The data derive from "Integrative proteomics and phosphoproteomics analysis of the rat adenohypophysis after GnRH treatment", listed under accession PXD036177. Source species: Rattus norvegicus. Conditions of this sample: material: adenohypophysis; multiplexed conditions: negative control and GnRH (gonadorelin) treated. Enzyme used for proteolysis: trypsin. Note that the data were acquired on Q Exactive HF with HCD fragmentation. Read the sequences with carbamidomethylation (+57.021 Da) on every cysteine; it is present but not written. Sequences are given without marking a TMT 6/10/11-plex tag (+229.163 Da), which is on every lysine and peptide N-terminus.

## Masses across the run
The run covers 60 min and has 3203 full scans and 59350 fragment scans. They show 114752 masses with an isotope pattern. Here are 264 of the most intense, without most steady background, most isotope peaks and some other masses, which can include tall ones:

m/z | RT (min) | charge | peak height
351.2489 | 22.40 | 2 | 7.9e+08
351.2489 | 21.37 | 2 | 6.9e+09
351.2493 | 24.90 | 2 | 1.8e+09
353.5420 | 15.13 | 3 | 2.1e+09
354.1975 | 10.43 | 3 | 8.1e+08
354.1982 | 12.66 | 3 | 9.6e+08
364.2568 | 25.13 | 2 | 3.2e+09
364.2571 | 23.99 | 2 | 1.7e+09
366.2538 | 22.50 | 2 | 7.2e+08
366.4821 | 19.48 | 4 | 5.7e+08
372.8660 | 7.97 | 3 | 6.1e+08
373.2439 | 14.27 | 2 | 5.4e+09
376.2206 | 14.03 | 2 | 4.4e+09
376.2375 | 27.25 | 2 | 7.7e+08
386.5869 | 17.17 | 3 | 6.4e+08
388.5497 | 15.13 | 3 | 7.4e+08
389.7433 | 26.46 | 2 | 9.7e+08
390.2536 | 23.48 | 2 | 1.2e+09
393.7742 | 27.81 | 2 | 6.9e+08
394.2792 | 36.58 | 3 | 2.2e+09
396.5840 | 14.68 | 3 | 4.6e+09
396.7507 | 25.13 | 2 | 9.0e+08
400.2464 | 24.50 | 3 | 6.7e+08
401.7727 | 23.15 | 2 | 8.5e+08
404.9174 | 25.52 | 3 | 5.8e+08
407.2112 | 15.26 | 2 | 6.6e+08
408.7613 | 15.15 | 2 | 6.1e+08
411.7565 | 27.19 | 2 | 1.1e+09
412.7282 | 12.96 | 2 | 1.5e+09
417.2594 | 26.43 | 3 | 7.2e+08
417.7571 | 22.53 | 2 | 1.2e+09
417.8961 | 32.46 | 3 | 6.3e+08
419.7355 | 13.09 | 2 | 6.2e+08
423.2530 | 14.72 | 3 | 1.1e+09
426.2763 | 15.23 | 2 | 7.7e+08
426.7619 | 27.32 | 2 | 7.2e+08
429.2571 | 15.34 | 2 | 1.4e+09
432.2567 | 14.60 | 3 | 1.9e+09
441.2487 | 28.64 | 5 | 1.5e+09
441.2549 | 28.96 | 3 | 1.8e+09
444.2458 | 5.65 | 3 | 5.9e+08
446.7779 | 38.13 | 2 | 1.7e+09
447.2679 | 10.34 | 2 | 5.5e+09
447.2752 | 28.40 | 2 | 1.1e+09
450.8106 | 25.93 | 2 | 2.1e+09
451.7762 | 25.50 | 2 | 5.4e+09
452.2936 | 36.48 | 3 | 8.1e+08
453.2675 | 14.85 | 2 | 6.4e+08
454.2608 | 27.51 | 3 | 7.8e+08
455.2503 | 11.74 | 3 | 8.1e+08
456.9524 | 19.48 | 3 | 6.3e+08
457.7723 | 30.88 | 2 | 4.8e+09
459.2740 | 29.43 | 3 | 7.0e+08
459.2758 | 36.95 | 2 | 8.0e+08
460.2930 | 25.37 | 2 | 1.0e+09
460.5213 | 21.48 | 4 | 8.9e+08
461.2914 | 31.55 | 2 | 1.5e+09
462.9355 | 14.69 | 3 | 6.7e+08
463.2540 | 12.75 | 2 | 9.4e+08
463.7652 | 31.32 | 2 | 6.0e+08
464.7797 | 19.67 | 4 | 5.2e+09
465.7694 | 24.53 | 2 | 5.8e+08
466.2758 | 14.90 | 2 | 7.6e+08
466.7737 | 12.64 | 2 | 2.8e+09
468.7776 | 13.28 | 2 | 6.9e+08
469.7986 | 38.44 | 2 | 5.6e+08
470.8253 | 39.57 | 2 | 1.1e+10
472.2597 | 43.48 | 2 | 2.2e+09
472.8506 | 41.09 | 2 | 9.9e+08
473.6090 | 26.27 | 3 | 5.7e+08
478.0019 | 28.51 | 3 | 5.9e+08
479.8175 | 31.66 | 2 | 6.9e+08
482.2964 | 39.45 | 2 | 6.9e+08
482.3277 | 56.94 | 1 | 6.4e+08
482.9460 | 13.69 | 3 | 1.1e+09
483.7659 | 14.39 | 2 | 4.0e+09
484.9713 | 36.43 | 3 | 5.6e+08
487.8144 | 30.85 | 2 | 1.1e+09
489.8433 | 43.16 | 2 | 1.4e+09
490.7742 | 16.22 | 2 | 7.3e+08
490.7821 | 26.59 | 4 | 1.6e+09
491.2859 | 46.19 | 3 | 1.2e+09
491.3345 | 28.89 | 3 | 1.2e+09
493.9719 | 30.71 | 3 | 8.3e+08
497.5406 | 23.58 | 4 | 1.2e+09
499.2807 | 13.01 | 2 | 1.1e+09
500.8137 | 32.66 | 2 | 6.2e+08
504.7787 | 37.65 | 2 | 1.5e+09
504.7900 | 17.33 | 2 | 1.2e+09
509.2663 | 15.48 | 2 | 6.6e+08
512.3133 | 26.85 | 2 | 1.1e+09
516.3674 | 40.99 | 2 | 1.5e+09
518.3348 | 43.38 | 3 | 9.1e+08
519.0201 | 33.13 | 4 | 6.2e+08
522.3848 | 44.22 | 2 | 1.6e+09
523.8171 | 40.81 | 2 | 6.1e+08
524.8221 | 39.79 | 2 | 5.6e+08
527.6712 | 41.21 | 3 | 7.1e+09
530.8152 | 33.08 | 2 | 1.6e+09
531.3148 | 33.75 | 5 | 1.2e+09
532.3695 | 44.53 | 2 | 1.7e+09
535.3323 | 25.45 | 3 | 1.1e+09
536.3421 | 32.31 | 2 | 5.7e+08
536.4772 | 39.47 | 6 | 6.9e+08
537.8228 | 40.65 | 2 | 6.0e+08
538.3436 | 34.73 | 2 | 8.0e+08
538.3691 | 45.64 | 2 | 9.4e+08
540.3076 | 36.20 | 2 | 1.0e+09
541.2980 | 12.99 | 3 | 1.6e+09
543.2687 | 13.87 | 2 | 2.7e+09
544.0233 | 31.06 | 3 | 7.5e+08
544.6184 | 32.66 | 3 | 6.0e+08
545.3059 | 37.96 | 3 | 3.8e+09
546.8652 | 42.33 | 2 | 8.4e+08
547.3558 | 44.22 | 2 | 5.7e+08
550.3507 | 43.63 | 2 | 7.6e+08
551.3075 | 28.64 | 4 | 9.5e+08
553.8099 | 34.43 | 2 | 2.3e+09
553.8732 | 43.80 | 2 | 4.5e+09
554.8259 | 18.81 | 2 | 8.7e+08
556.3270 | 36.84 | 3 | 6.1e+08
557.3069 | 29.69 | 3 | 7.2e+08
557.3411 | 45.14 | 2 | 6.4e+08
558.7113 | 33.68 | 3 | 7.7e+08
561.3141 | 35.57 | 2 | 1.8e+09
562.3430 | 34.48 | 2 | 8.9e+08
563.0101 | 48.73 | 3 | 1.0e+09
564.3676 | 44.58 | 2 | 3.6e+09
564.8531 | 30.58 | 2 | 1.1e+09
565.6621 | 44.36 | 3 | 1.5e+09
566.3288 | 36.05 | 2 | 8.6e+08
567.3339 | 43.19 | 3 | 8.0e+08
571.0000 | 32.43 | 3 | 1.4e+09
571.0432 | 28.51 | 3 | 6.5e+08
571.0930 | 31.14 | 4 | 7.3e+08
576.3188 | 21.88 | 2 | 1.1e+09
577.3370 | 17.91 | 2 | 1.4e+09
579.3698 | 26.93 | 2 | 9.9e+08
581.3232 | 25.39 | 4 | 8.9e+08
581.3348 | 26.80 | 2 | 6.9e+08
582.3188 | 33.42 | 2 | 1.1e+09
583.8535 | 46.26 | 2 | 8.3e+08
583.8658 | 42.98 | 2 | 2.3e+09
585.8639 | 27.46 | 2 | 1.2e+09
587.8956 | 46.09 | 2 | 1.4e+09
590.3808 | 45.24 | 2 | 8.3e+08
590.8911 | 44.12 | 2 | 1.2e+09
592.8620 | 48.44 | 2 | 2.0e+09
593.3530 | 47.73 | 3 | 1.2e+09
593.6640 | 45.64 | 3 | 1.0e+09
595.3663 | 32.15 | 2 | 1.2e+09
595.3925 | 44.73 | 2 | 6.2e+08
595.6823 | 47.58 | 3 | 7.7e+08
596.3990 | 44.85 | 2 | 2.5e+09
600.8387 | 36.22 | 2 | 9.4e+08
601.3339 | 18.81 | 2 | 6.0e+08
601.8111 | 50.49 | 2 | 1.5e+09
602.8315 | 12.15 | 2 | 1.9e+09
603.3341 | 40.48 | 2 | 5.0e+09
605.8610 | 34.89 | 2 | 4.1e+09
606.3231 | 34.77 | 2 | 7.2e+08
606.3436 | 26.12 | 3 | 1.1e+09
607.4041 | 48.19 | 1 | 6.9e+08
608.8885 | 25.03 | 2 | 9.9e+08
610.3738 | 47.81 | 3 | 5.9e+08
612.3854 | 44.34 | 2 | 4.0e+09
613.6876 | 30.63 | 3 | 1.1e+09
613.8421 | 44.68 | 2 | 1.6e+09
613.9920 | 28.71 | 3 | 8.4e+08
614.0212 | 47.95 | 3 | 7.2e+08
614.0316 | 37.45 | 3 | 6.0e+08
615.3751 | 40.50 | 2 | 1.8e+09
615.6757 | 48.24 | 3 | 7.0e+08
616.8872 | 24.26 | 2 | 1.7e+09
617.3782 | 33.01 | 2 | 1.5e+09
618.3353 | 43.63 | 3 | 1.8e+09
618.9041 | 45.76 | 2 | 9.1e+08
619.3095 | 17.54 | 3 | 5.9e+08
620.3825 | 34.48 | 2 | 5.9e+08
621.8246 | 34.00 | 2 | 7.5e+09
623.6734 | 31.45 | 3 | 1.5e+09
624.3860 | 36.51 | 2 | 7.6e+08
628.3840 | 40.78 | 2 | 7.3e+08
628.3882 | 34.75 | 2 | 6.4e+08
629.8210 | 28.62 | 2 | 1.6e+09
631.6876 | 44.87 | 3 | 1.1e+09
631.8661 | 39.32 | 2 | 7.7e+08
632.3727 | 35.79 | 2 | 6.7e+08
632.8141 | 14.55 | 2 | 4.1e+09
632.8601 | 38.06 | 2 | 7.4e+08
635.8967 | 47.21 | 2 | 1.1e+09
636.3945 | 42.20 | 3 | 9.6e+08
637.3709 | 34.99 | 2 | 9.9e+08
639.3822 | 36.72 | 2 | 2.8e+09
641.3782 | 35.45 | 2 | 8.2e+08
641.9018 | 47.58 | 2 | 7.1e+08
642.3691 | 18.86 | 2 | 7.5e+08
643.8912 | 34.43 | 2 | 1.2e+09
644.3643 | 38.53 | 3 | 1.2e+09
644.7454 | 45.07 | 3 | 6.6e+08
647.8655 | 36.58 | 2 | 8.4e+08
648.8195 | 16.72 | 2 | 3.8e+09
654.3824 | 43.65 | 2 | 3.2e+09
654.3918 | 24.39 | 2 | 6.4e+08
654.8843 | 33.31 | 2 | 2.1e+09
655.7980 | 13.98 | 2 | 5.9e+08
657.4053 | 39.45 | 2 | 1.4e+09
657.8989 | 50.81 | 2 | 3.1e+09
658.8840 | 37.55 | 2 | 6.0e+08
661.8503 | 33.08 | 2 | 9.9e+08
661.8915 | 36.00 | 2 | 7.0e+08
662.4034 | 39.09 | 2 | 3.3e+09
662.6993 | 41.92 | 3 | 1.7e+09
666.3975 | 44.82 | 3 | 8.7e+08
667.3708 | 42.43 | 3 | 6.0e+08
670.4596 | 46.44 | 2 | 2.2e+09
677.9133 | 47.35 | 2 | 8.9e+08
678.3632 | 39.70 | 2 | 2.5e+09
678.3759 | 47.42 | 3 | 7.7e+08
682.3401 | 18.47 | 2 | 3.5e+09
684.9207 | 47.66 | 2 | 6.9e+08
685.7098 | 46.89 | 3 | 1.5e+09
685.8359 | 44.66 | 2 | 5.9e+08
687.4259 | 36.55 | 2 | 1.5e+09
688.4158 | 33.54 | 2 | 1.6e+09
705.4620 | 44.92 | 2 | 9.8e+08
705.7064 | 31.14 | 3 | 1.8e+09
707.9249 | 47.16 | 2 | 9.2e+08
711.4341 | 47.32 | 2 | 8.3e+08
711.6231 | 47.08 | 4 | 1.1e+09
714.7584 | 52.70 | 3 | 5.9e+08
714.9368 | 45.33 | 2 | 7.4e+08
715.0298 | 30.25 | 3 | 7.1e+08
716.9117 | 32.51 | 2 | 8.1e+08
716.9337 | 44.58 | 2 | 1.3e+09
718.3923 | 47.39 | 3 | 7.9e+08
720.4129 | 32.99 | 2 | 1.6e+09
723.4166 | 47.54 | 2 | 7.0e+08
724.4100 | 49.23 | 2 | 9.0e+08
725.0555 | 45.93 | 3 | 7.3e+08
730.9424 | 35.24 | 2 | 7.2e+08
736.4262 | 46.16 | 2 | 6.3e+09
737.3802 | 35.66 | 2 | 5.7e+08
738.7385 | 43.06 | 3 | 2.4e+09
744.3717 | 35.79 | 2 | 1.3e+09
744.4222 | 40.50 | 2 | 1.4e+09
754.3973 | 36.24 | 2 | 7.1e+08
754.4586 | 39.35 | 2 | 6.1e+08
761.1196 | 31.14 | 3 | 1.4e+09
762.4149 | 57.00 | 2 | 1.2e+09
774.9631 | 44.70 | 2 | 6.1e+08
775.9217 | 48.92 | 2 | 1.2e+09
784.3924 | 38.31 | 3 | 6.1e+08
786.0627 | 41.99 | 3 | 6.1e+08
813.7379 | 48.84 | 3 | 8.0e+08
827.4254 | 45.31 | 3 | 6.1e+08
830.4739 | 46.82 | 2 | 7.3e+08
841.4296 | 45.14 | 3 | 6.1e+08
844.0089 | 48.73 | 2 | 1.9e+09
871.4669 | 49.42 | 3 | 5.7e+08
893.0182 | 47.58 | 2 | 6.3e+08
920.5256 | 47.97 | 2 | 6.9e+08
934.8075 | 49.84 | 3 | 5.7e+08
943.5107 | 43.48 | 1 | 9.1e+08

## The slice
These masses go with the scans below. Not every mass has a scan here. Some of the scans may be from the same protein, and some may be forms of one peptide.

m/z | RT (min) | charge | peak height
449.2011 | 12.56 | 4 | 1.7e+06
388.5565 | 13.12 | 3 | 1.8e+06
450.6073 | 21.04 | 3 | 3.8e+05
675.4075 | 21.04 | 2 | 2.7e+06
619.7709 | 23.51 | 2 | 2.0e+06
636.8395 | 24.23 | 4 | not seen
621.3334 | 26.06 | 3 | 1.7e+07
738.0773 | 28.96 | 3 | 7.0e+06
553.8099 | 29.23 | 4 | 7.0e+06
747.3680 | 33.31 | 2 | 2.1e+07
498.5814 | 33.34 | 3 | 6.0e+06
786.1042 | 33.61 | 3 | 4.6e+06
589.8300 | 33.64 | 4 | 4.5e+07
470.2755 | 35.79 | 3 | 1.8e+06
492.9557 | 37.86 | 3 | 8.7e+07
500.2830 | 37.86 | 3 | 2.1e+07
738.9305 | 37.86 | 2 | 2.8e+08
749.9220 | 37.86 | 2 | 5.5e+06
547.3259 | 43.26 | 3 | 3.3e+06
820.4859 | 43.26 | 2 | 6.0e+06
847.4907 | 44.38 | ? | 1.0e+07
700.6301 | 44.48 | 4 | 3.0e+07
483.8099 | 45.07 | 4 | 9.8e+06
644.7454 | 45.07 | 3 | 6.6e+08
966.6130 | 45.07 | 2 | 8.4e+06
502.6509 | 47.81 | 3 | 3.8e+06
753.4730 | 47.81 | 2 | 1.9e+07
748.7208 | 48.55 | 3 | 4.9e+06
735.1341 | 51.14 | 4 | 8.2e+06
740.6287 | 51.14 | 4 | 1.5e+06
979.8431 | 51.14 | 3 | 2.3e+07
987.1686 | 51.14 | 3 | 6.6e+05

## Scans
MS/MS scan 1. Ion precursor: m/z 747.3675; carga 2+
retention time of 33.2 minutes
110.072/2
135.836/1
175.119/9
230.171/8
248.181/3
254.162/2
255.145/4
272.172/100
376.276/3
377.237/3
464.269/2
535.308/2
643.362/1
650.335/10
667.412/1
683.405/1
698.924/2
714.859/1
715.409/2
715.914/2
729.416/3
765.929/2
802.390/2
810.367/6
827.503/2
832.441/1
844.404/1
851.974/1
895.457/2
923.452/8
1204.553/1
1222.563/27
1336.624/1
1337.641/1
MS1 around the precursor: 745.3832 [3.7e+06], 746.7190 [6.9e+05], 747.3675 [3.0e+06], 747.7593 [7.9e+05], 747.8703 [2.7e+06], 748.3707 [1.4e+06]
Peak identities: y1 +R (175.119) | y2 +P (272.172) | y7 (844.404) | b1 +F (377.237) | b2 +S (464.269) | b3 +A (535.308) | b4 +D (650.335) | b5 +C (810.367) | b6 +L (923.452) | b9 +PSD (1222.563) | y2-18 (254.162) | y2-17 (255.145) | b9-18 (1204.553) | a6 (895.457) | tag ion (230.171)
ID: FSADCLPSDPR
Estimated confidence: 0.99
From: Protein-glucosylgalactosylhydroxylysine glucosidase (Pgghg, A6HXL9)

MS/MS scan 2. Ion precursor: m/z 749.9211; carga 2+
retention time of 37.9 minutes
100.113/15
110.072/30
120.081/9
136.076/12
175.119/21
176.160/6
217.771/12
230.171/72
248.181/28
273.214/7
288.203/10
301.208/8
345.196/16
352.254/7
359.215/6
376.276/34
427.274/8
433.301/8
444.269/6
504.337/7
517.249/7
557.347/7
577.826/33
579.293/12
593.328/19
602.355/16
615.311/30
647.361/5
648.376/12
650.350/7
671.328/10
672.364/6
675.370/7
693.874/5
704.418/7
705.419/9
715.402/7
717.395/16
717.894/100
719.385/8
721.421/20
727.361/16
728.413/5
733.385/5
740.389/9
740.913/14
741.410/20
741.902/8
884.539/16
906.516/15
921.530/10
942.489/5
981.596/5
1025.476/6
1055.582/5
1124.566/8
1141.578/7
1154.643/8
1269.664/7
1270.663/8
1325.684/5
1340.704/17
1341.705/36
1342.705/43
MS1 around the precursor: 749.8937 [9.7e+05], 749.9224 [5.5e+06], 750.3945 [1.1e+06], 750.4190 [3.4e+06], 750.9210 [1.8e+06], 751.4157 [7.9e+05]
Peak identities: y1 +K (376.276) | y2 +G (433.301) | y3 +C (593.328) | y6 +IVD[Cation:Na] (942.489) | y7 +I (1055.582) | y8 +V (1154.643) | y8^2 (577.826) | b1 +D (345.196) | b2 +V (444.269) | b3 +I (557.347) | b6 +IVD[Cation:Na] (906.516) | parent-18^2 (740.913) | parent-17^2 (741.410) | tag ion (230.171)
ID: DVIIVDCGK and a sodium ion in place of a proton (+21.982 Da), position not fixed by the fragments
Estimated confidence: 0.90
From: Peptidyl-prolyl cis-trans isomerase B (Ppib, P24368)

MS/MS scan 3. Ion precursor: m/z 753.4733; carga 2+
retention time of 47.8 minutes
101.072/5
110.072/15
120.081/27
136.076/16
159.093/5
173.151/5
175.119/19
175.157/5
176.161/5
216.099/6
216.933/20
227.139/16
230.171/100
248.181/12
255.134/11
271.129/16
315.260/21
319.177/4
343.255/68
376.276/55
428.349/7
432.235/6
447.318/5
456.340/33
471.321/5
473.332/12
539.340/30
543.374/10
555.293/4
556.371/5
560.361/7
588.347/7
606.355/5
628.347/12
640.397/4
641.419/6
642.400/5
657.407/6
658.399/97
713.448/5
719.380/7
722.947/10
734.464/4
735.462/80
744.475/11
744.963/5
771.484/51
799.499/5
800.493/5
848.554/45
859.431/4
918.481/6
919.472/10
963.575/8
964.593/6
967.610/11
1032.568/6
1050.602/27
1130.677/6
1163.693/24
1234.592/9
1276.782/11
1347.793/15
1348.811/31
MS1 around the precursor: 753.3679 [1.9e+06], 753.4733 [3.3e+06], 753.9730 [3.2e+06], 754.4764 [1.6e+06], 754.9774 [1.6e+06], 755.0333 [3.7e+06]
Peak identities: y1 +K (376.276) | y2 +Y (539.340) | y4 +PV (735.462) | y5 +L (848.554) | y6 +D (963.575) | y7 +S (1050.602) | y8 +I (1163.693) | b1 +L (343.255) | b2 +I (456.340) | b3 +S (543.374) | b4 +D (658.399) | b5 +L (771.484) | b7 +PV (967.610) | b8 +Y (1130.677) | a1 (315.260) | a2 (428.349) | parent-18^2 (744.475) | parent-17^2 (744.963) | imm. Y (136.076) | tag ion (230.171)
ID: LISDLPVYK
Estimated confidence: 0.99
From: Interferon-gamma-inducible GTPase Ifgga1 protein (RGD1309362, Q4V797)

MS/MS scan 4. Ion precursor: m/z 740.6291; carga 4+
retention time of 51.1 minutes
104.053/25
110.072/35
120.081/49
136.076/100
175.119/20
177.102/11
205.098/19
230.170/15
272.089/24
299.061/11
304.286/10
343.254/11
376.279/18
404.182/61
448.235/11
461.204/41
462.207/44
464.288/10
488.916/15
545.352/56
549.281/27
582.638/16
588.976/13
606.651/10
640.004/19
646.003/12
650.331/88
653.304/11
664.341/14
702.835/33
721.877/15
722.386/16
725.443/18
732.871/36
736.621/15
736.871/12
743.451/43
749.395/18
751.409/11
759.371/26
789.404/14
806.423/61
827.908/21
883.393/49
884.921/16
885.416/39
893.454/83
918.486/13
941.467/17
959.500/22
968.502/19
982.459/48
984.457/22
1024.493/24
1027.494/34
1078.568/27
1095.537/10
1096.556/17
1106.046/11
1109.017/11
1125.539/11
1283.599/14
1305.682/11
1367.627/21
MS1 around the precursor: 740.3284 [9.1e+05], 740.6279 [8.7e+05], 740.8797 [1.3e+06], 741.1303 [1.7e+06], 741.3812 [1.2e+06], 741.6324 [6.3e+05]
Peak identities: none
ID: not identified

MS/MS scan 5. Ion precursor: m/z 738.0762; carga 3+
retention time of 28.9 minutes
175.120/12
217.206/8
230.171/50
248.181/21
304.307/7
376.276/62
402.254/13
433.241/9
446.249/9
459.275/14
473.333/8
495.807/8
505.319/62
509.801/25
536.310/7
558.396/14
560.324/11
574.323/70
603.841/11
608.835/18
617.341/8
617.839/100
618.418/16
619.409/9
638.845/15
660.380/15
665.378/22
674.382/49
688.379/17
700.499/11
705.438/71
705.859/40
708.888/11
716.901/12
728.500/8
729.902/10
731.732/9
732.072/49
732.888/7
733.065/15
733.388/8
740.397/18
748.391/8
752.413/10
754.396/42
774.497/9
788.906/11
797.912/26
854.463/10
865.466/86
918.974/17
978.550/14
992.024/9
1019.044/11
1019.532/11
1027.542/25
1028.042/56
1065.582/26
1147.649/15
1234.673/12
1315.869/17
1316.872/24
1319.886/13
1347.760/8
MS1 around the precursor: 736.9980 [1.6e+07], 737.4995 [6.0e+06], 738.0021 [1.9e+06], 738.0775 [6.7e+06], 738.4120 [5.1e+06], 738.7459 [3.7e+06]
Peak identities: y1 +K (376.276) | y2 +E (505.319) | y4 +SL (705.438) | y5 +C (865.466) | y5^2 (433.241) | y6 +I (978.550) | y7 +S (1065.582) | b3^2 +KSE (402.254) | b4^2 +N (459.275) | b5^2 +T (509.801) | b6^2 +E (574.323) | b7 +S (1234.673) | b7^2 (617.839) | b8 +I (1347.760) | b8^2 (674.382) | b9^2 +C (754.396) | b10^2 +S (797.912) | b11^2 +L (854.463) | b12^2 +E (918.974) | b7-18^2 (608.835) | b8-18^2 (665.378) | b10-18^2 (788.906) | parent-18^3 (732.072) | tag ion (230.171)
ID: KSENTESICSLEK
Estimated confidence: 0.99
From: UPF3B, regulator of nonsense mediated mRNA decay (Upf3b, A0A0U1RRP3)

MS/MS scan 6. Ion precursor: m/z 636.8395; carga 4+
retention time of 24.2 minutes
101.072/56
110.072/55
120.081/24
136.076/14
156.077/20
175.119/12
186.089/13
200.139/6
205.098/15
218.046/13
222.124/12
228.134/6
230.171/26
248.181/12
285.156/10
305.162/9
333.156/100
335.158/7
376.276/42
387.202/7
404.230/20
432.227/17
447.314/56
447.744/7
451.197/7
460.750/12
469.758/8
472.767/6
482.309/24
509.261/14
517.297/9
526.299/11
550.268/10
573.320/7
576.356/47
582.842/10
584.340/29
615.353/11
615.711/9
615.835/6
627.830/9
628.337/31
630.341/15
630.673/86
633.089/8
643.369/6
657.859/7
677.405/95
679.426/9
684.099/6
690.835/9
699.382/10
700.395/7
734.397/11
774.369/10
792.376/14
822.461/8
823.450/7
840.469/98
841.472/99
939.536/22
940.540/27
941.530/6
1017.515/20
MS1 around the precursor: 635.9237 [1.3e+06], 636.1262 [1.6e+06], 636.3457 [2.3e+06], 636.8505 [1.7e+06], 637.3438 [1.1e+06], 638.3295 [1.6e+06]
Peak identities: y1 +H (156.077) | y6 (734.397) | y7^2 +E (432.227) | y9 +PG (1017.515) | y9^2 (509.261) | y12^2 +PEH (690.835) | b4 (700.395) | b6^2 +HT (469.758) | b7^2 +L (526.299) | b8^2 +I (582.842) | b6-18^2 (460.750) | b7-18^2 (517.297) | imm. H (110.072) | imm. Y (136.076) | tag ion (230.171)
ID: YLHGHTLIPEHPGEPRPEVH
Estimated confidence: 0.90
From: Protein-glucosylgalactosylhydroxylysine glucosidase (Pgghg, A6HXL9)

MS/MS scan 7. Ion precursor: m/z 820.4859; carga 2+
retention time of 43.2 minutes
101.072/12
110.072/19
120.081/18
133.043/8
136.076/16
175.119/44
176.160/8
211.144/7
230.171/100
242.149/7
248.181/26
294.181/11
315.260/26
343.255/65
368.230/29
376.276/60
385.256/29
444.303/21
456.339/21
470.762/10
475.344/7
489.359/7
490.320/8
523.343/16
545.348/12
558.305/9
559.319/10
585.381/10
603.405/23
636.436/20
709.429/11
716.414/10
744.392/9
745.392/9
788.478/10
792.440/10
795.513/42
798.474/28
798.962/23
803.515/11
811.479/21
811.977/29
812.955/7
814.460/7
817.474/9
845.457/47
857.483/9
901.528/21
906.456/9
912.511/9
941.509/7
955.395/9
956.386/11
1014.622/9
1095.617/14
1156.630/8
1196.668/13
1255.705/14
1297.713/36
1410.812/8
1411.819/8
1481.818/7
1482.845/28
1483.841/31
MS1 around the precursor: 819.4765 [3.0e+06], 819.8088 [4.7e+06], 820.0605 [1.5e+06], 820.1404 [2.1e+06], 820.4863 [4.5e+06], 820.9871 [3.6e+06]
Peak identities: y1 +R (175.119) | y3 +PL (385.256) | y7 (795.513) | y10 +GNE (1095.617) | y11 +T (1196.668) | y12 +T (1297.713) | b1 +L (343.255) | b2 +T (444.303) | b3 +T (545.348) | b5 +GN (716.414) | b6 +E (845.457) | b10 (1255.705) | y3-17 (368.230) | a1 (315.260) | parent-18^2 (811.479) | parent-17^2 (811.977) | tag ion (230.171)
ID: LTTGNEPITVPLR
Estimated confidence: 0.99
From: Protein-glucosylgalactosylhydroxylysine glucosidase (Pgghg, A6HXL9)

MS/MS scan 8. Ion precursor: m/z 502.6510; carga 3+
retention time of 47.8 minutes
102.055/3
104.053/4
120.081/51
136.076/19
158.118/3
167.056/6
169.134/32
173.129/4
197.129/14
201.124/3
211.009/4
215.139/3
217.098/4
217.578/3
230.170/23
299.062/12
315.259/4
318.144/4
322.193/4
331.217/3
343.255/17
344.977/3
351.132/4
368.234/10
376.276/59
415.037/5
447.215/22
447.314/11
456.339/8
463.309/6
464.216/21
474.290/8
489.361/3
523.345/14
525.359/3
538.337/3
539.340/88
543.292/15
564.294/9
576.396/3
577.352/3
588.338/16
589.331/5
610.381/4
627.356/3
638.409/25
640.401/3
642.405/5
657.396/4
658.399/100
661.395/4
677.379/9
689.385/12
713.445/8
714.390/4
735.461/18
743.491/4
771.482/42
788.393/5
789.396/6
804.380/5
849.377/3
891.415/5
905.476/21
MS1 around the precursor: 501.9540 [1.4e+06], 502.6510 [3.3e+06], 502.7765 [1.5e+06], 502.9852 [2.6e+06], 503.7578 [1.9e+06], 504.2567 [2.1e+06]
Same neutral mass as scan 3, at another charge and at about the same time. Shared peaks include that scan's b1, b2, b4, b5, y1, y2 and y4.
Peak identities: y1 +K (376.276) | y2 +Y (539.340) | y3 +V (638.409) | y4 +P (735.461) | y4^2 (368.234) | b1 +L (343.255) | b2 +I (456.339) | b4 +SD (658.399) | b5 +L (771.482) | b3-18 (525.359) | a1 (315.259) | a5 (743.491) | int. PV-28 (169.134) | int. IS-28 (173.129) | int. PV (197.129) | int. IS (201.124) | imm. Y (136.076) | tag ion (230.170)
ID: LISDLPVYK
Estimated confidence: 0.99
From: Interferon-gamma-inducible GTPase Ifgga1 protein (RGD1309362, Q4V797)

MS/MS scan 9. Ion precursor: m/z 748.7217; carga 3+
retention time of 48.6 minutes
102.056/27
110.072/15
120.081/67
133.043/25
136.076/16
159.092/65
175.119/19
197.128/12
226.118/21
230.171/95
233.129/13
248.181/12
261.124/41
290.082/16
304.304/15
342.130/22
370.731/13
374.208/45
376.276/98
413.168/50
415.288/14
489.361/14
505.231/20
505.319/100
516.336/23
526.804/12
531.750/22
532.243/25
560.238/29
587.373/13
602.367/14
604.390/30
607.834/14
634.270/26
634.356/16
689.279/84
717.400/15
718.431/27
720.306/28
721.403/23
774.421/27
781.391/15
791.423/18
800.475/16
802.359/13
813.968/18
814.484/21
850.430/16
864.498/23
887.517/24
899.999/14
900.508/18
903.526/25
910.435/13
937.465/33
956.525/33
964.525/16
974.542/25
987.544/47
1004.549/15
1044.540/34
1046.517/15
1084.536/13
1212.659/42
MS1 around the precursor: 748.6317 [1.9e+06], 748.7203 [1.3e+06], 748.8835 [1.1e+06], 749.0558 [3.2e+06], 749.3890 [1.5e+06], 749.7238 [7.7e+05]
Peak identities: y1 +K (376.276) | y2 +E (505.319) | y3 +E (634.356) | y4 +S (721.403) | y5 +E (850.430) | y6 +S (937.465) | y7 +F (1084.536) | b5 (717.400) | b6 +G (774.421) | b7 +L (887.517) | b8 +S (974.542) | b8-18 (956.525) | imm. E (102.056) | imm. F (120.081) | imm. W (159.092) | tag ion (230.171)
ID: SLAESGLSWFSESEEK
Estimated confidence: 0.99
From: Neuron navigator 1 (Nav1, D4A5I4)

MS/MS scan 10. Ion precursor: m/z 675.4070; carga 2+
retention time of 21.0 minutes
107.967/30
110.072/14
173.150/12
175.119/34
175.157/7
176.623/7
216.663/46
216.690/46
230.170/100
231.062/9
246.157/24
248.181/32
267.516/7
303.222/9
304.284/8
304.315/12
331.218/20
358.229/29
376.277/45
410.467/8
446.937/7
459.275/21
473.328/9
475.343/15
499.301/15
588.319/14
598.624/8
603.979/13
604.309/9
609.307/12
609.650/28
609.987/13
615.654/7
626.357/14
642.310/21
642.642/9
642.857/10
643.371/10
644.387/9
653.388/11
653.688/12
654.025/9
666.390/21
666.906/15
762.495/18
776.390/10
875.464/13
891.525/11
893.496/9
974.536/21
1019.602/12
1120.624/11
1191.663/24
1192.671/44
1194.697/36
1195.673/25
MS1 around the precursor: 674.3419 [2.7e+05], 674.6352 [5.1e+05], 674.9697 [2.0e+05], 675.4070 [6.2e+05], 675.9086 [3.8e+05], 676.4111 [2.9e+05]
Peak identities: y1 +K (376.277) | y2 +V (475.343) | y5 +TSV (762.495) | y6 +E (891.525) | y7 +Q (1019.602) | b1 +T (331.218) | b2 +Q (459.275) | b3 +E (588.319) | b5 +TS (776.390) | b6 +V (875.464) | b7 +V (974.536) | a1 (303.222) | parent-18^2 (666.390) | tag ion (230.170)
ID: TQETSVVK
Estimated confidence: 0.99
From: RAS p21 protein activator 4 (Rasa4, D3ZQH9)

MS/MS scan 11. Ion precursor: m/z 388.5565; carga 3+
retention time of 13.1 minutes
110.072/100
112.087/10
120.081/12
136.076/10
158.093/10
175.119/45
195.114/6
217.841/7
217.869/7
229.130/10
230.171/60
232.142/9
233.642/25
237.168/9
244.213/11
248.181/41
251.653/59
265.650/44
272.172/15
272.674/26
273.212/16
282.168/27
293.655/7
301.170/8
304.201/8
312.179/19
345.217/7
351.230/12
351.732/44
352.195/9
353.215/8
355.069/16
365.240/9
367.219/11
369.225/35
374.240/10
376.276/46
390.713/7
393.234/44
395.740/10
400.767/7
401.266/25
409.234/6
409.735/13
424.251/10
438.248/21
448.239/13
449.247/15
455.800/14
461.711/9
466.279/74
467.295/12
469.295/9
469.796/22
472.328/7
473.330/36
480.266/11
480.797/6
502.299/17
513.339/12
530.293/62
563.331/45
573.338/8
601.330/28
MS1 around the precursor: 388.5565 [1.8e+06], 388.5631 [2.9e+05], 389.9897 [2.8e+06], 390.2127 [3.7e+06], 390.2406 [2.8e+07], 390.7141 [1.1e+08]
Peak identities: y1 +R (175.119) | y2 +P (272.172) | y3 +P (369.225) | y4 +P (466.279) | y4^2 (233.642) | y5 +P (563.331) | y5^2 (282.168) | b1 +Y (393.234) | b2 +H (530.293) | b2^2 (265.650) | b3 +A (601.330) | b3^2 (301.170) | y1-17 (158.093) | y3-17 (352.195) | y4-17 (449.247) | a1 (365.240) | a2 (502.299) | a3 (573.338) | int. PP (195.114) | imm. H (110.072) | imm. R-17 (112.087) | imm. Y (136.076) | tag ion (230.171)
ID: YHAPPPPR
Estimated confidence: 0.99
From: Large ribosomal subunit protein mL64 (Gadd45gip1, Q5XJW2)

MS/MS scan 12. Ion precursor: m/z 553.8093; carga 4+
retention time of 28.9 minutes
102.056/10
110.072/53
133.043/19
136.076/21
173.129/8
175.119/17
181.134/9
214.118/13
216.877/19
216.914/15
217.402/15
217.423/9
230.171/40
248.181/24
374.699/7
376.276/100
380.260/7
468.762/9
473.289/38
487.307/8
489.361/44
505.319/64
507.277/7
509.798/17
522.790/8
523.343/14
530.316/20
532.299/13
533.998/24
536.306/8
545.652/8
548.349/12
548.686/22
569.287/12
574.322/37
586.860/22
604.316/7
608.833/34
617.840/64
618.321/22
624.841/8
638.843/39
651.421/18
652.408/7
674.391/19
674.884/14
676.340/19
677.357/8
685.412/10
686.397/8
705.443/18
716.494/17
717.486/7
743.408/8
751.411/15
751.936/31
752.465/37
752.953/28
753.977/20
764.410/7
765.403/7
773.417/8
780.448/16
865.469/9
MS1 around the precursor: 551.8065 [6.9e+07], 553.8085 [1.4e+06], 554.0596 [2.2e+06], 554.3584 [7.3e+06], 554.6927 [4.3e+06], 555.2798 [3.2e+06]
Same neutral mass as scan 5, at another charge and at about the same time. Recurring here: scan 5's b5^2, b6^2, b7^2, y1, y2, y4 and y5.
Peak identities: y1 +K (376.276) | y2 +E (505.319) | y4 +SL (705.443) | y5 +C (865.469) | b5^2 (509.798) | b6^2 +E (574.322) | b7^2 +S (617.840) | y2-18 (487.307) | b7-18^2 (608.833) | imm. E (102.056) | imm. C(cam) (133.043) | tag ion (230.171)
ID: KSENTESICSLEK
Estimated confidence: 0.99
From: UPF3B, regulator of nonsense mediated mRNA decay (Upf3b, A0A0U1RRP3)

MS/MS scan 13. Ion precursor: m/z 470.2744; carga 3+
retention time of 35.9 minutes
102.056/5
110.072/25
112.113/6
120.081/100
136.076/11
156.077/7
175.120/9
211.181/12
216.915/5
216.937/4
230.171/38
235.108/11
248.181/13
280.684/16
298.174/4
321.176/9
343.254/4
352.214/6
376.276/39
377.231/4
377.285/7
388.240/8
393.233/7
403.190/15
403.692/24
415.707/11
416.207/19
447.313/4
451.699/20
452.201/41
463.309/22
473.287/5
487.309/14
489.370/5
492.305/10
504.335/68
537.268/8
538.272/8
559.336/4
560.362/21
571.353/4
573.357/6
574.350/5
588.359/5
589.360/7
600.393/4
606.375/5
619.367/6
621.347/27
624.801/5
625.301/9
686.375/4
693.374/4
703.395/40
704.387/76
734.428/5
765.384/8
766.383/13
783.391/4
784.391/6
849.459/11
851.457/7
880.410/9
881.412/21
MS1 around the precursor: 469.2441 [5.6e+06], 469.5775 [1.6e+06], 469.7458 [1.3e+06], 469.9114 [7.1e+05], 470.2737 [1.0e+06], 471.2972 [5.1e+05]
Peak identities: y1 +K (376.276) | y2 +S (463.309) | y3 +P (560.362) | y3^2 (280.684) | b1 +Y (393.233) | b2 +V (492.305) | b3 +E (621.347) | b4 +L (734.428) | b5 +D (849.459) | imm. E (102.056) | imm. Y (136.076) | tag ion (230.171)
ID: YVELDPSK
Estimated confidence: 0.99
From: RAS p21 protein activator 4 (Rasa4, D3ZQH9)

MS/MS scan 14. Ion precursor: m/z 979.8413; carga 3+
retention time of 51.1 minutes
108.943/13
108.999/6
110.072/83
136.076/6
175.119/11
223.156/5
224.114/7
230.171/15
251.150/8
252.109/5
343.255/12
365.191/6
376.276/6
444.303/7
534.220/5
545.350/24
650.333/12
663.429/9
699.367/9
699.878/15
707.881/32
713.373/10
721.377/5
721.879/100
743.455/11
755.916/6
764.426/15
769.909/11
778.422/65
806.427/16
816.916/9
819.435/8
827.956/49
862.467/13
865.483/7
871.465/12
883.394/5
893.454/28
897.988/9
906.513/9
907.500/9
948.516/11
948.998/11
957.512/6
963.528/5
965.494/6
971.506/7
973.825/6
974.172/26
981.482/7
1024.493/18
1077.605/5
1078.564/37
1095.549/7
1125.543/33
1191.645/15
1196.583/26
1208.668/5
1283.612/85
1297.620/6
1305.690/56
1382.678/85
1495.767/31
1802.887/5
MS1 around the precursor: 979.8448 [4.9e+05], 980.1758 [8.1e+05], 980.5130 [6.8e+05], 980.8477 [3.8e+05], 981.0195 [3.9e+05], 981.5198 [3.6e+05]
Peak identities: y1 +R (175.119) | y5 (650.333) | y7 +GV (806.427) | y8 +S (893.454) | y9 +M (1024.493) | y10 +T (1125.543) | y11 +A (1196.583) | y12 +S (1283.612) | y13 +V (1382.678) | y14 +L (1495.767) | y15^2 +H (816.916) | b1 +L (343.255) | b2 +T (444.303) | b3 +T (545.350) | b5 +PT (743.455) | b6 +Y (906.513) | b7 +G (963.528) | b8 +D (1078.564) | b9 +L (1191.645) | b10 +N (1305.690) | b11^2 +H (721.879) | b12^2 +L (778.422) | b13^2 +V (827.956) | b14^2 +S (871.465) | b16^2 +AT (957.512) | b11-17^2 (713.373) | b12-17^2 (769.909) | b13-17^2 (819.435) | b14-18^2 (862.467) | b15-18^2 (897.988) | b16-18^2 (948.516) | b16-17^2 (948.998) | parent-17^3 (974.172) | int. HL-28 (223.156) | int. NH-28 (224.114) | int. HL (251.150) | int. NH (252.109) | int. LNH (365.191) | int. PTYGD (534.220) | imm. H (110.072) | imm. Y (136.076) | tag ion (230.171)
ID: LTTPTYGDLNHLVSATMSGVTTCLR
Estimated confidence: 0.99
From: Tubulin beta-5 chain (Tubb5, P69897) (or a close relative)

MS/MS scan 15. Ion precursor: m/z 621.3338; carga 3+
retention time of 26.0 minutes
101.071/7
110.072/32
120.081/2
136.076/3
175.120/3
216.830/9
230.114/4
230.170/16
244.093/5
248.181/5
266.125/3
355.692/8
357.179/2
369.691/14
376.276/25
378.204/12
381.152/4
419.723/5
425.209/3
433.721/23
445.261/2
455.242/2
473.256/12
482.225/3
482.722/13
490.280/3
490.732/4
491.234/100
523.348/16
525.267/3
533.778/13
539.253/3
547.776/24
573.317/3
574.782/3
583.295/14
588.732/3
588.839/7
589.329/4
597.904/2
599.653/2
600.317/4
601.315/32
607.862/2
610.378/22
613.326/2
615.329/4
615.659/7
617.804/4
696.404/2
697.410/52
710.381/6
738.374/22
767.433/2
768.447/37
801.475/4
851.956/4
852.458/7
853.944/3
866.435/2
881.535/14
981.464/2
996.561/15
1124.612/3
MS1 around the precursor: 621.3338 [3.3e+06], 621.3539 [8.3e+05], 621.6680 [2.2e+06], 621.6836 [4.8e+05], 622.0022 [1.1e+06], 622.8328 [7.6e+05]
Peak identities: y1 +K (376.276) | y2 +F (523.348) | y3 +S (610.378) | y4 +S (697.410) | y5 +A (768.447) | y6 +L (881.535) | y7 +D (996.561) | y8 +Q (1124.612) | b2 +NE (473.256) | b3 +Q (601.315) | b4 +H (738.374) | b4^2 (369.691) | b5 +Q (866.435) | b5^2 (433.721) | b6 +D (981.464) | b6^2 (491.234) | b7^2 +L (547.776) | b8^2 +A (583.295) | b2-18 (455.242) | b5-17^2 (425.209) | b6-18^2 (482.225) | b6-17^2 (482.722) | b8-17^2 (574.782) | b9-18^2 (617.804) | a2 (445.261) | a3 (573.317) | a4 (710.381) | parent-18^3 (615.329) | parent-17^3 (615.659) | int. QD (244.093) | int. QH (266.125) | int. QDL (357.179) | int. HQD (381.152) | imm. Q (101.071) | imm. H (110.072) | imm. F (120.081) | tag ion (230.170)
ID: NEQHQDLASSFK
Estimated confidence: 0.99
From: Interferon-gamma-inducible GTPase Ifgga1 protein (RGD1309362, Q4V797)

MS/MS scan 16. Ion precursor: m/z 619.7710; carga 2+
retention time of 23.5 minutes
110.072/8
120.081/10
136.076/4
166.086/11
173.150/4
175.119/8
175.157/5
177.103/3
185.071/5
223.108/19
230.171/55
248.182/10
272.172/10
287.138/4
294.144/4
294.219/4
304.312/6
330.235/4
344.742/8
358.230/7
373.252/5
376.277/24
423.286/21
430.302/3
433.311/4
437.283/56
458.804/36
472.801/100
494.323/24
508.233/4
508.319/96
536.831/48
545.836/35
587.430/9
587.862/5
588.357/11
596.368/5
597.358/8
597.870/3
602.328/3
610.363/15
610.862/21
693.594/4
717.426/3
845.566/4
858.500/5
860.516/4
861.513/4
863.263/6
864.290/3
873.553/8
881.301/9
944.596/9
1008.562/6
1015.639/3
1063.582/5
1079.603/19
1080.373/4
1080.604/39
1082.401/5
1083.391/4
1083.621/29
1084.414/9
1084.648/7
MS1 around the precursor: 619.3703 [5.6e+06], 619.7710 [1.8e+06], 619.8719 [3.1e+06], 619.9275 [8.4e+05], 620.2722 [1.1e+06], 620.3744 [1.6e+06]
Peak identities: none
ID: unknown

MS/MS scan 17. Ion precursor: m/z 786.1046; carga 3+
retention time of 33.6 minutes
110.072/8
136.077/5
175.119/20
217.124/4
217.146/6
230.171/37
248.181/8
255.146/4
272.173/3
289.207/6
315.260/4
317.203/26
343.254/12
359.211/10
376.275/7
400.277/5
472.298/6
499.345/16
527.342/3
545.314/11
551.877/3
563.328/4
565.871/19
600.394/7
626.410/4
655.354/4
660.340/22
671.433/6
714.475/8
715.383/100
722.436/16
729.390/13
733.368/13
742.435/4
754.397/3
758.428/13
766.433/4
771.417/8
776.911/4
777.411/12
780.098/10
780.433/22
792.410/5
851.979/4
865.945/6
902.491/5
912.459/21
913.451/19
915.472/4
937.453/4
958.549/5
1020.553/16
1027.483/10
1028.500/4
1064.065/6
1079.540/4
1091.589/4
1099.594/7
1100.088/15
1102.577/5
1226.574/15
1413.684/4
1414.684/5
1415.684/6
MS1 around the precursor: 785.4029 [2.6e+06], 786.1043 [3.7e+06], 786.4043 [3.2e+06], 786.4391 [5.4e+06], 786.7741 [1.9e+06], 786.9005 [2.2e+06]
Peak identities: y1 +R (175.119) | y5 (655.354) | y7 +EE (913.451) | y10 +PTD (1226.574) | y11^2 +K (792.410) | y12^2 +F (865.945) | y13^2 +V (915.472) | y15^2 +PI (1020.553) | b1 +S (317.203) | b3 +PI (527.342) | b4 +V (626.410) | b6^2 +FK (565.871) | b9^2 +PTD (722.436) | b13^2 (958.549) | b15^2 +HE (1091.589) | a1 (289.207) | a3 (499.345) | parent-18^3 (780.098) | parent-17^3 (780.433) | imm. H (110.072) | tag ion (230.171)
ID: SPIVFKPTDEETIHER
Estimated confidence: 0.99
From: Interferon-gamma-inducible GTPase Ifgga1 protein (RGD1309362, Q4V797)

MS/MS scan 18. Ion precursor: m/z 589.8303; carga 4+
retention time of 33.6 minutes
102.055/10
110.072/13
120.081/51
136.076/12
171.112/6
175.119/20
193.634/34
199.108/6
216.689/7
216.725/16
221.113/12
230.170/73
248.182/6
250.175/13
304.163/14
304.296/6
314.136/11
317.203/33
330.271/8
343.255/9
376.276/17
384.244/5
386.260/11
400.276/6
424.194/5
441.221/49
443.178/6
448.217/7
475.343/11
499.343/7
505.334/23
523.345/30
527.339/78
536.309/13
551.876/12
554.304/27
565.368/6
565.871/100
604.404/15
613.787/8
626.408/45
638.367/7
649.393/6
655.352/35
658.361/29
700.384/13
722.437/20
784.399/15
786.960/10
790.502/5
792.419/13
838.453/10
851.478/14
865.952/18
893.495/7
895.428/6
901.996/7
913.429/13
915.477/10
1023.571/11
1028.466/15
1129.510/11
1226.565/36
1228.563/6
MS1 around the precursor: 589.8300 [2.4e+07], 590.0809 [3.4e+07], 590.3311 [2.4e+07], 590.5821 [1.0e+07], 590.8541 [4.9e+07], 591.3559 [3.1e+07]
The same neutral mass as scan 17, in a different charge state and at about the same time. Shared peaks include scan 17's b6^2, b9^2, y1, y5, y10, y11^2, y12^2 and y13^2.
Peak identities: y1 +R (175.119) | y2 +E (304.163) | y3 +H (441.221) | y3^2 (221.113) | y4 +I (554.304) | y5 +T (655.352) | y6 +E (784.399) | y7 +E (913.429) | y8 +D (1028.466) | y9 +T (1129.510) | y10 +P (1226.565) | y10^2 (613.787) | y11^2 +K (792.419) | y12^2 +F (865.952) | y13^2 +V (915.477) | b1 +S (317.203) | b3 +PI (527.339) | b4 +V (626.408) | b6^2 +FK (565.871) | b9^2 +PTD (722.437) | b10^2 +E (786.960) | b11^2 +E (851.478) | b12^2 +T (901.996) | y3-17 (424.194) | y7-18 (895.428) | y7-18^2 (448.217) | b12-17^2 (893.495) | a2 (386.260) | a3 (499.343) | int. PT-28 (171.112) | int. PT (199.108) | int. PTD (314.136) | int. PTDE (443.178) | int. FK (505.334) | int. VFK (604.404) | imm. E (102.055) | imm. H (110.072) | imm. F (120.081) | tag ion (230.170)
ID: SPIVFKPTDEETIHER
Estimated confidence: 0.99
From: Interferon-gamma-inducible GTPase Ifgga1 protein (RGD1309362, Q4V797)

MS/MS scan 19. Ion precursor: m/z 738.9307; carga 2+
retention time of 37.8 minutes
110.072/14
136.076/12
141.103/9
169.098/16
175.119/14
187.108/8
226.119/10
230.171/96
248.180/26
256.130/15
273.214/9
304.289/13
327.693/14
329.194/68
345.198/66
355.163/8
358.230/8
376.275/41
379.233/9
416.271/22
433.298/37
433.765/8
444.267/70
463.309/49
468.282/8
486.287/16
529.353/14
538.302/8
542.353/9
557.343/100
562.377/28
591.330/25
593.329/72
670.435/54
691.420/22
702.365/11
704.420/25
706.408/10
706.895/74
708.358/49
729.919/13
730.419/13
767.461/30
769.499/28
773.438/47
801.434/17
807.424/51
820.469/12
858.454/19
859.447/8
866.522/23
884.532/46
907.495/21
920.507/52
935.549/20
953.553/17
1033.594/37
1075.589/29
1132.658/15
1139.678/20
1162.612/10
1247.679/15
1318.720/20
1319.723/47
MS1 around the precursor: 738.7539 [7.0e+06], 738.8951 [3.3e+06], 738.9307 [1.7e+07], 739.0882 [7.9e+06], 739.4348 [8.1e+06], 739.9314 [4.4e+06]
Compared with scan 2, the neutral mass is about 21.98 Da lighter. The peaks in common include that scan's b1, b2, y1, y2 and y3. Shifted by that mass: that scan's b6 to 884.532, y6 to 920.507, y7 to 1033.594, y8 to 1132.658.
Peak identities: y1 +K (376.275) | y2 +G (433.298) | y3 +C (593.329) | y4 +D (708.358) | y5 +V (807.424) | y6 +I (920.507) | y7 +I (1033.594) | y8 +V (1132.658) | b1 +D (345.198) | b2 +V (444.267) | b4 +II (670.435) | b5 +V (769.499) | b6 +D (884.532) | b6-18 (866.522) | a2 (416.271) | a3 (529.353) | parent-18^2 (729.919) | parent-17^2 (730.419) | tag ion (230.171)
ID: DVIIVDCGK
Estimated confidence: 0.99
From: Peptidyl-prolyl cis-trans isomerase B (Ppib, P24368)
Probably mixed in: QQAPLVSVSPASEEVSK, 3+, precursor 738.75. Ions: y2 (463.309) | b2 (486.287) | y3 (562.377) | y4 (691.420) | b5 (767.461) | y5 (820.469) | y6 (907.495) | y8 (1075.589) | y9 (1162.612)

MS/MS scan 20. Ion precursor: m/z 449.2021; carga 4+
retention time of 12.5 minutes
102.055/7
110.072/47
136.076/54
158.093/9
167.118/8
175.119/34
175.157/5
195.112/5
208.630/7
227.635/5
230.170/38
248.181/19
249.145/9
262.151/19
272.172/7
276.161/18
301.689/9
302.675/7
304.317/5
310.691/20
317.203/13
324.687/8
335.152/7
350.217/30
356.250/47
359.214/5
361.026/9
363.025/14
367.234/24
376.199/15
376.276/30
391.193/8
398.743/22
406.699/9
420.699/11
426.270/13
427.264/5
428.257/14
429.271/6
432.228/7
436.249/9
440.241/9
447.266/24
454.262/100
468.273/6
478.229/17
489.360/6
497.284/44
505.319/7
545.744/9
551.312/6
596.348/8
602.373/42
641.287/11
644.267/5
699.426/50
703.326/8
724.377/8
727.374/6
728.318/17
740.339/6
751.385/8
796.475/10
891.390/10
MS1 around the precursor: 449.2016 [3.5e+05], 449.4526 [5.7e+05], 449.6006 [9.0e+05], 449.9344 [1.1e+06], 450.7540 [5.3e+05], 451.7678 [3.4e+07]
Peak identities: y1 +R (175.119) | y2 +S (262.151) | y3 +E (391.193) | y4 +S (478.229) | y5 +Y (641.287) | y6 +S (728.318) | y7 +Y (891.390) | y1-17 (158.093) | imm. E (102.055) | imm. H (110.072) | imm. Y (136.076) | tag ion (230.170)
ID: M[Oxidation]MNGSHYSYSESR
Estimated confidence: 0.55
Runners-up: MM[Oxidation]NGSHYSYSESR, 0.45
From: Parkinson disease protein 7 homolog (Park7, O88767)
Probably mixed in: SHPPPPEK, 3+, precursor 449.60. Ions: y1 (376.276) | b2 (454.262) | y2 (505.319) | b3 (551.312) | y3 (602.373) | y4 (699.426) | y5 (796.475)

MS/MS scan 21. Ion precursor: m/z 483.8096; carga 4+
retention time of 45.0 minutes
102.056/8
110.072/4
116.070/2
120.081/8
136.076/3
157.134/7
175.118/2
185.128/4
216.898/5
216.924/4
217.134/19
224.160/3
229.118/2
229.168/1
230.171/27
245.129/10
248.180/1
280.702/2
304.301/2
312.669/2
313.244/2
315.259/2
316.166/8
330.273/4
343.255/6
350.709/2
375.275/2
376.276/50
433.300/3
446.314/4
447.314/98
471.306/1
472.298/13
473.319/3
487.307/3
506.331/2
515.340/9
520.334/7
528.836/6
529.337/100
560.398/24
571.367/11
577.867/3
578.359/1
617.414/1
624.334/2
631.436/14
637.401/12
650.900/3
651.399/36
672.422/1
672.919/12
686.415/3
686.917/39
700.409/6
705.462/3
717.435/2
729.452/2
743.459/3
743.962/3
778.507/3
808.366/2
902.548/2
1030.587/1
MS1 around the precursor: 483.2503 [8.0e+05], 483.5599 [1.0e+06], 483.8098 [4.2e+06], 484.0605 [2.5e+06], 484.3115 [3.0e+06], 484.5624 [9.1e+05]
Peak identities: y1 +K (376.276) | y2 +A (447.314) | y2^2 (224.160) | y3 +I (560.398) | y3^2 (280.702) | y4 +A (631.436) | y5 +F (778.507) | b1 +I (343.255) | b2 +E (472.298) | b3 +V (571.367) | b4 +E (700.409) | b5^2 +K (529.337) | b6^2 +P (577.867) | b7^2 +F (651.399) | b8^2 +A (686.917) | b9^2 +I (743.459) | y8-18^2 (672.422) | y8-17^2 (672.919) | b5-18^2 (520.334) | a1 (315.259) | int. AI-28 (157.134) | int. AI (185.128) | int. PF-28 (217.134) | int. EV (229.118) | int. PF (245.129) | int. PFA (316.166) | int. EK (487.307) | imm. E (102.056) | imm. F (120.081) | tag ion (230.171) | b9^2 iso1 (743.962)
ID: IEVEKPFAIAK
Estimated confidence: 0.99
From: Peptidyl-prolyl cis-trans isomerase B (Ppib, P24368)

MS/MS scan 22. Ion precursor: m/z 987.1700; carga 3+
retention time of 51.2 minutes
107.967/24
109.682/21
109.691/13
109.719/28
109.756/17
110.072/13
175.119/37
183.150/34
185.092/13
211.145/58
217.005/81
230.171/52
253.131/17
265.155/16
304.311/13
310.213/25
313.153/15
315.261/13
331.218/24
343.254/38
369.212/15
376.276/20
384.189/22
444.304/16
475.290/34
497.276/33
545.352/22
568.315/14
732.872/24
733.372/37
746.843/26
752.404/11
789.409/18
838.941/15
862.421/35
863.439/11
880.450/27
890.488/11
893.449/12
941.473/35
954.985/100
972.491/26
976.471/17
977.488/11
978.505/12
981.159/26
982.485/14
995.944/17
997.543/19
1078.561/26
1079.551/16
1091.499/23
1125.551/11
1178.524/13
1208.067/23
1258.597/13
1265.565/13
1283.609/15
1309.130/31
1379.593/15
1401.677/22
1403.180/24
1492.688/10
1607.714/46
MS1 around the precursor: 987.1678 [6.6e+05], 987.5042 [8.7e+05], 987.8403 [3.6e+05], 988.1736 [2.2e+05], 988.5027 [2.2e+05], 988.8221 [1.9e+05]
Peak identities: none
ID: unidentified

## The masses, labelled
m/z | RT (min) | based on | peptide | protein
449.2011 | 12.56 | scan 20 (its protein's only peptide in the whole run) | M[Oxidation]MNGSHYSYSESR (site uncertain) | Park7 (rests on one peptide)
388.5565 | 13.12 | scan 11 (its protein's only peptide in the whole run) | YHAPPPPR | Gadd45gip1 (rests on one peptide)
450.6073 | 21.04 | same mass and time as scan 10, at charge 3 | TQETSVVK | Rasa4
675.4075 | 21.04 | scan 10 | TQETSVVK | Rasa4
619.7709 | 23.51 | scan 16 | unassigned | -
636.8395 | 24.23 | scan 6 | YLHGHTLIPEHPGEPRPEVH | Pgghg
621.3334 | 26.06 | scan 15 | NEQHQDLASSFK | Interferon-gamma-inducible GTPase Ifgga1 protein (Q4V797)
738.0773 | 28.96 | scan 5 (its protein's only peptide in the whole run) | KSENTESICSLEK | Upf3b (rests on one peptide)
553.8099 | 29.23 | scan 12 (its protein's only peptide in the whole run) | KSENTESICSLEK | Upf3b (rests on one peptide)
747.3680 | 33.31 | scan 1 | FSADCLPSDPR | Pgghg
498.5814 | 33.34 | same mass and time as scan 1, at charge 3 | FSADCLPSDPR | Pgghg
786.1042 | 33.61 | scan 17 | SPIVFKPTDEETIHER | Interferon-gamma-inducible GTPase Ifgga1 protein (Q4V797)
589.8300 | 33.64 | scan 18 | SPIVFKPTDEETIHER | Interferon-gamma-inducible GTPase Ifgga1 protein (Q4V797)
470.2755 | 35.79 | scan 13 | YVELDPSK | Rasa4
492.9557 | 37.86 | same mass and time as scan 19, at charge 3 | DVIIVDCGK | Ppib
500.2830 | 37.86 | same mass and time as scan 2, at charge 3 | DVIIVDCGK + a sodium ion in place of a proton (+21.982 Da) (site open) | Ppib
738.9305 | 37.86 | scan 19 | DVIIVDCGK | Ppib
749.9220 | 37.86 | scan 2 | DVIIVDCGK + a sodium ion in place of a proton (+21.982 Da) (site open) | Ppib
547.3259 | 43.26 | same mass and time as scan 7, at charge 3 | LTTGNEPITVPLR | Pgghg
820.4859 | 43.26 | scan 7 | LTTGNEPITVPLR | Pgghg
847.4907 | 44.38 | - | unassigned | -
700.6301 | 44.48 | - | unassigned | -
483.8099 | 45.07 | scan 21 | IEVEKPFAIAK | Ppib
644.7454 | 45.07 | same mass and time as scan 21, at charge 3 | IEVEKPFAIAK | Ppib
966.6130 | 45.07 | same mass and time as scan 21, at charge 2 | IEVEKPFAIAK | Ppib
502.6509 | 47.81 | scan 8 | LISDLPVYK | Interferon-gamma-inducible GTPase Ifgga1 protein (Q4V797)
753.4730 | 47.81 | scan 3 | LISDLPVYK | Interferon-gamma-inducible GTPase Ifgga1 protein (Q4V797)
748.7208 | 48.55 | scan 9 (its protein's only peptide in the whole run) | SLAESGLSWFSESEEK | Nav1 (rests on one peptide)
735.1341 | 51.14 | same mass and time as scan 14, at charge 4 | LTTPTYGDLNHLVSATMSGVTTCLR | Tubb5 (or a close relative)
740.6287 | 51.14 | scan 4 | unassigned | -
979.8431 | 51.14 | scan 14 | LTTPTYGDLNHLVSATMSGVTTCLR | Tubb5 (or a close relative)
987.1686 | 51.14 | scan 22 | unassigned | -

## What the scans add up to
- Scans 1, 6 and 7: 3 peptides of Protein-glucosylgalactosylhydroxylysine glucosidase (Pgghg, A6HXL9). These scans cover residues 11-21, 122-134 and 157-176 of its 697 residues.
- Scans 2, 19 and 21: 2 peptides of Peptidyl-prolyl cis-trans isomerase B (Ppib, P24368). These scans cover residues 196-215 of its 216 residues.
- Scans 3, 8, 15, 17 and 18: 3 peptides of Interferon-gamma-inducible GTPase Ifgga1 protein (RGD1309362, Q4V797). These scans cover residues 9-20, 246-254 and 346-361 of its 417 residues.
- Scans 10 and 13: 2 peptides of RAS p21 protein activator 4 (Rasa4, D3ZQH9). These scans cover residues 232-239 and 446-453 of its 869 residues.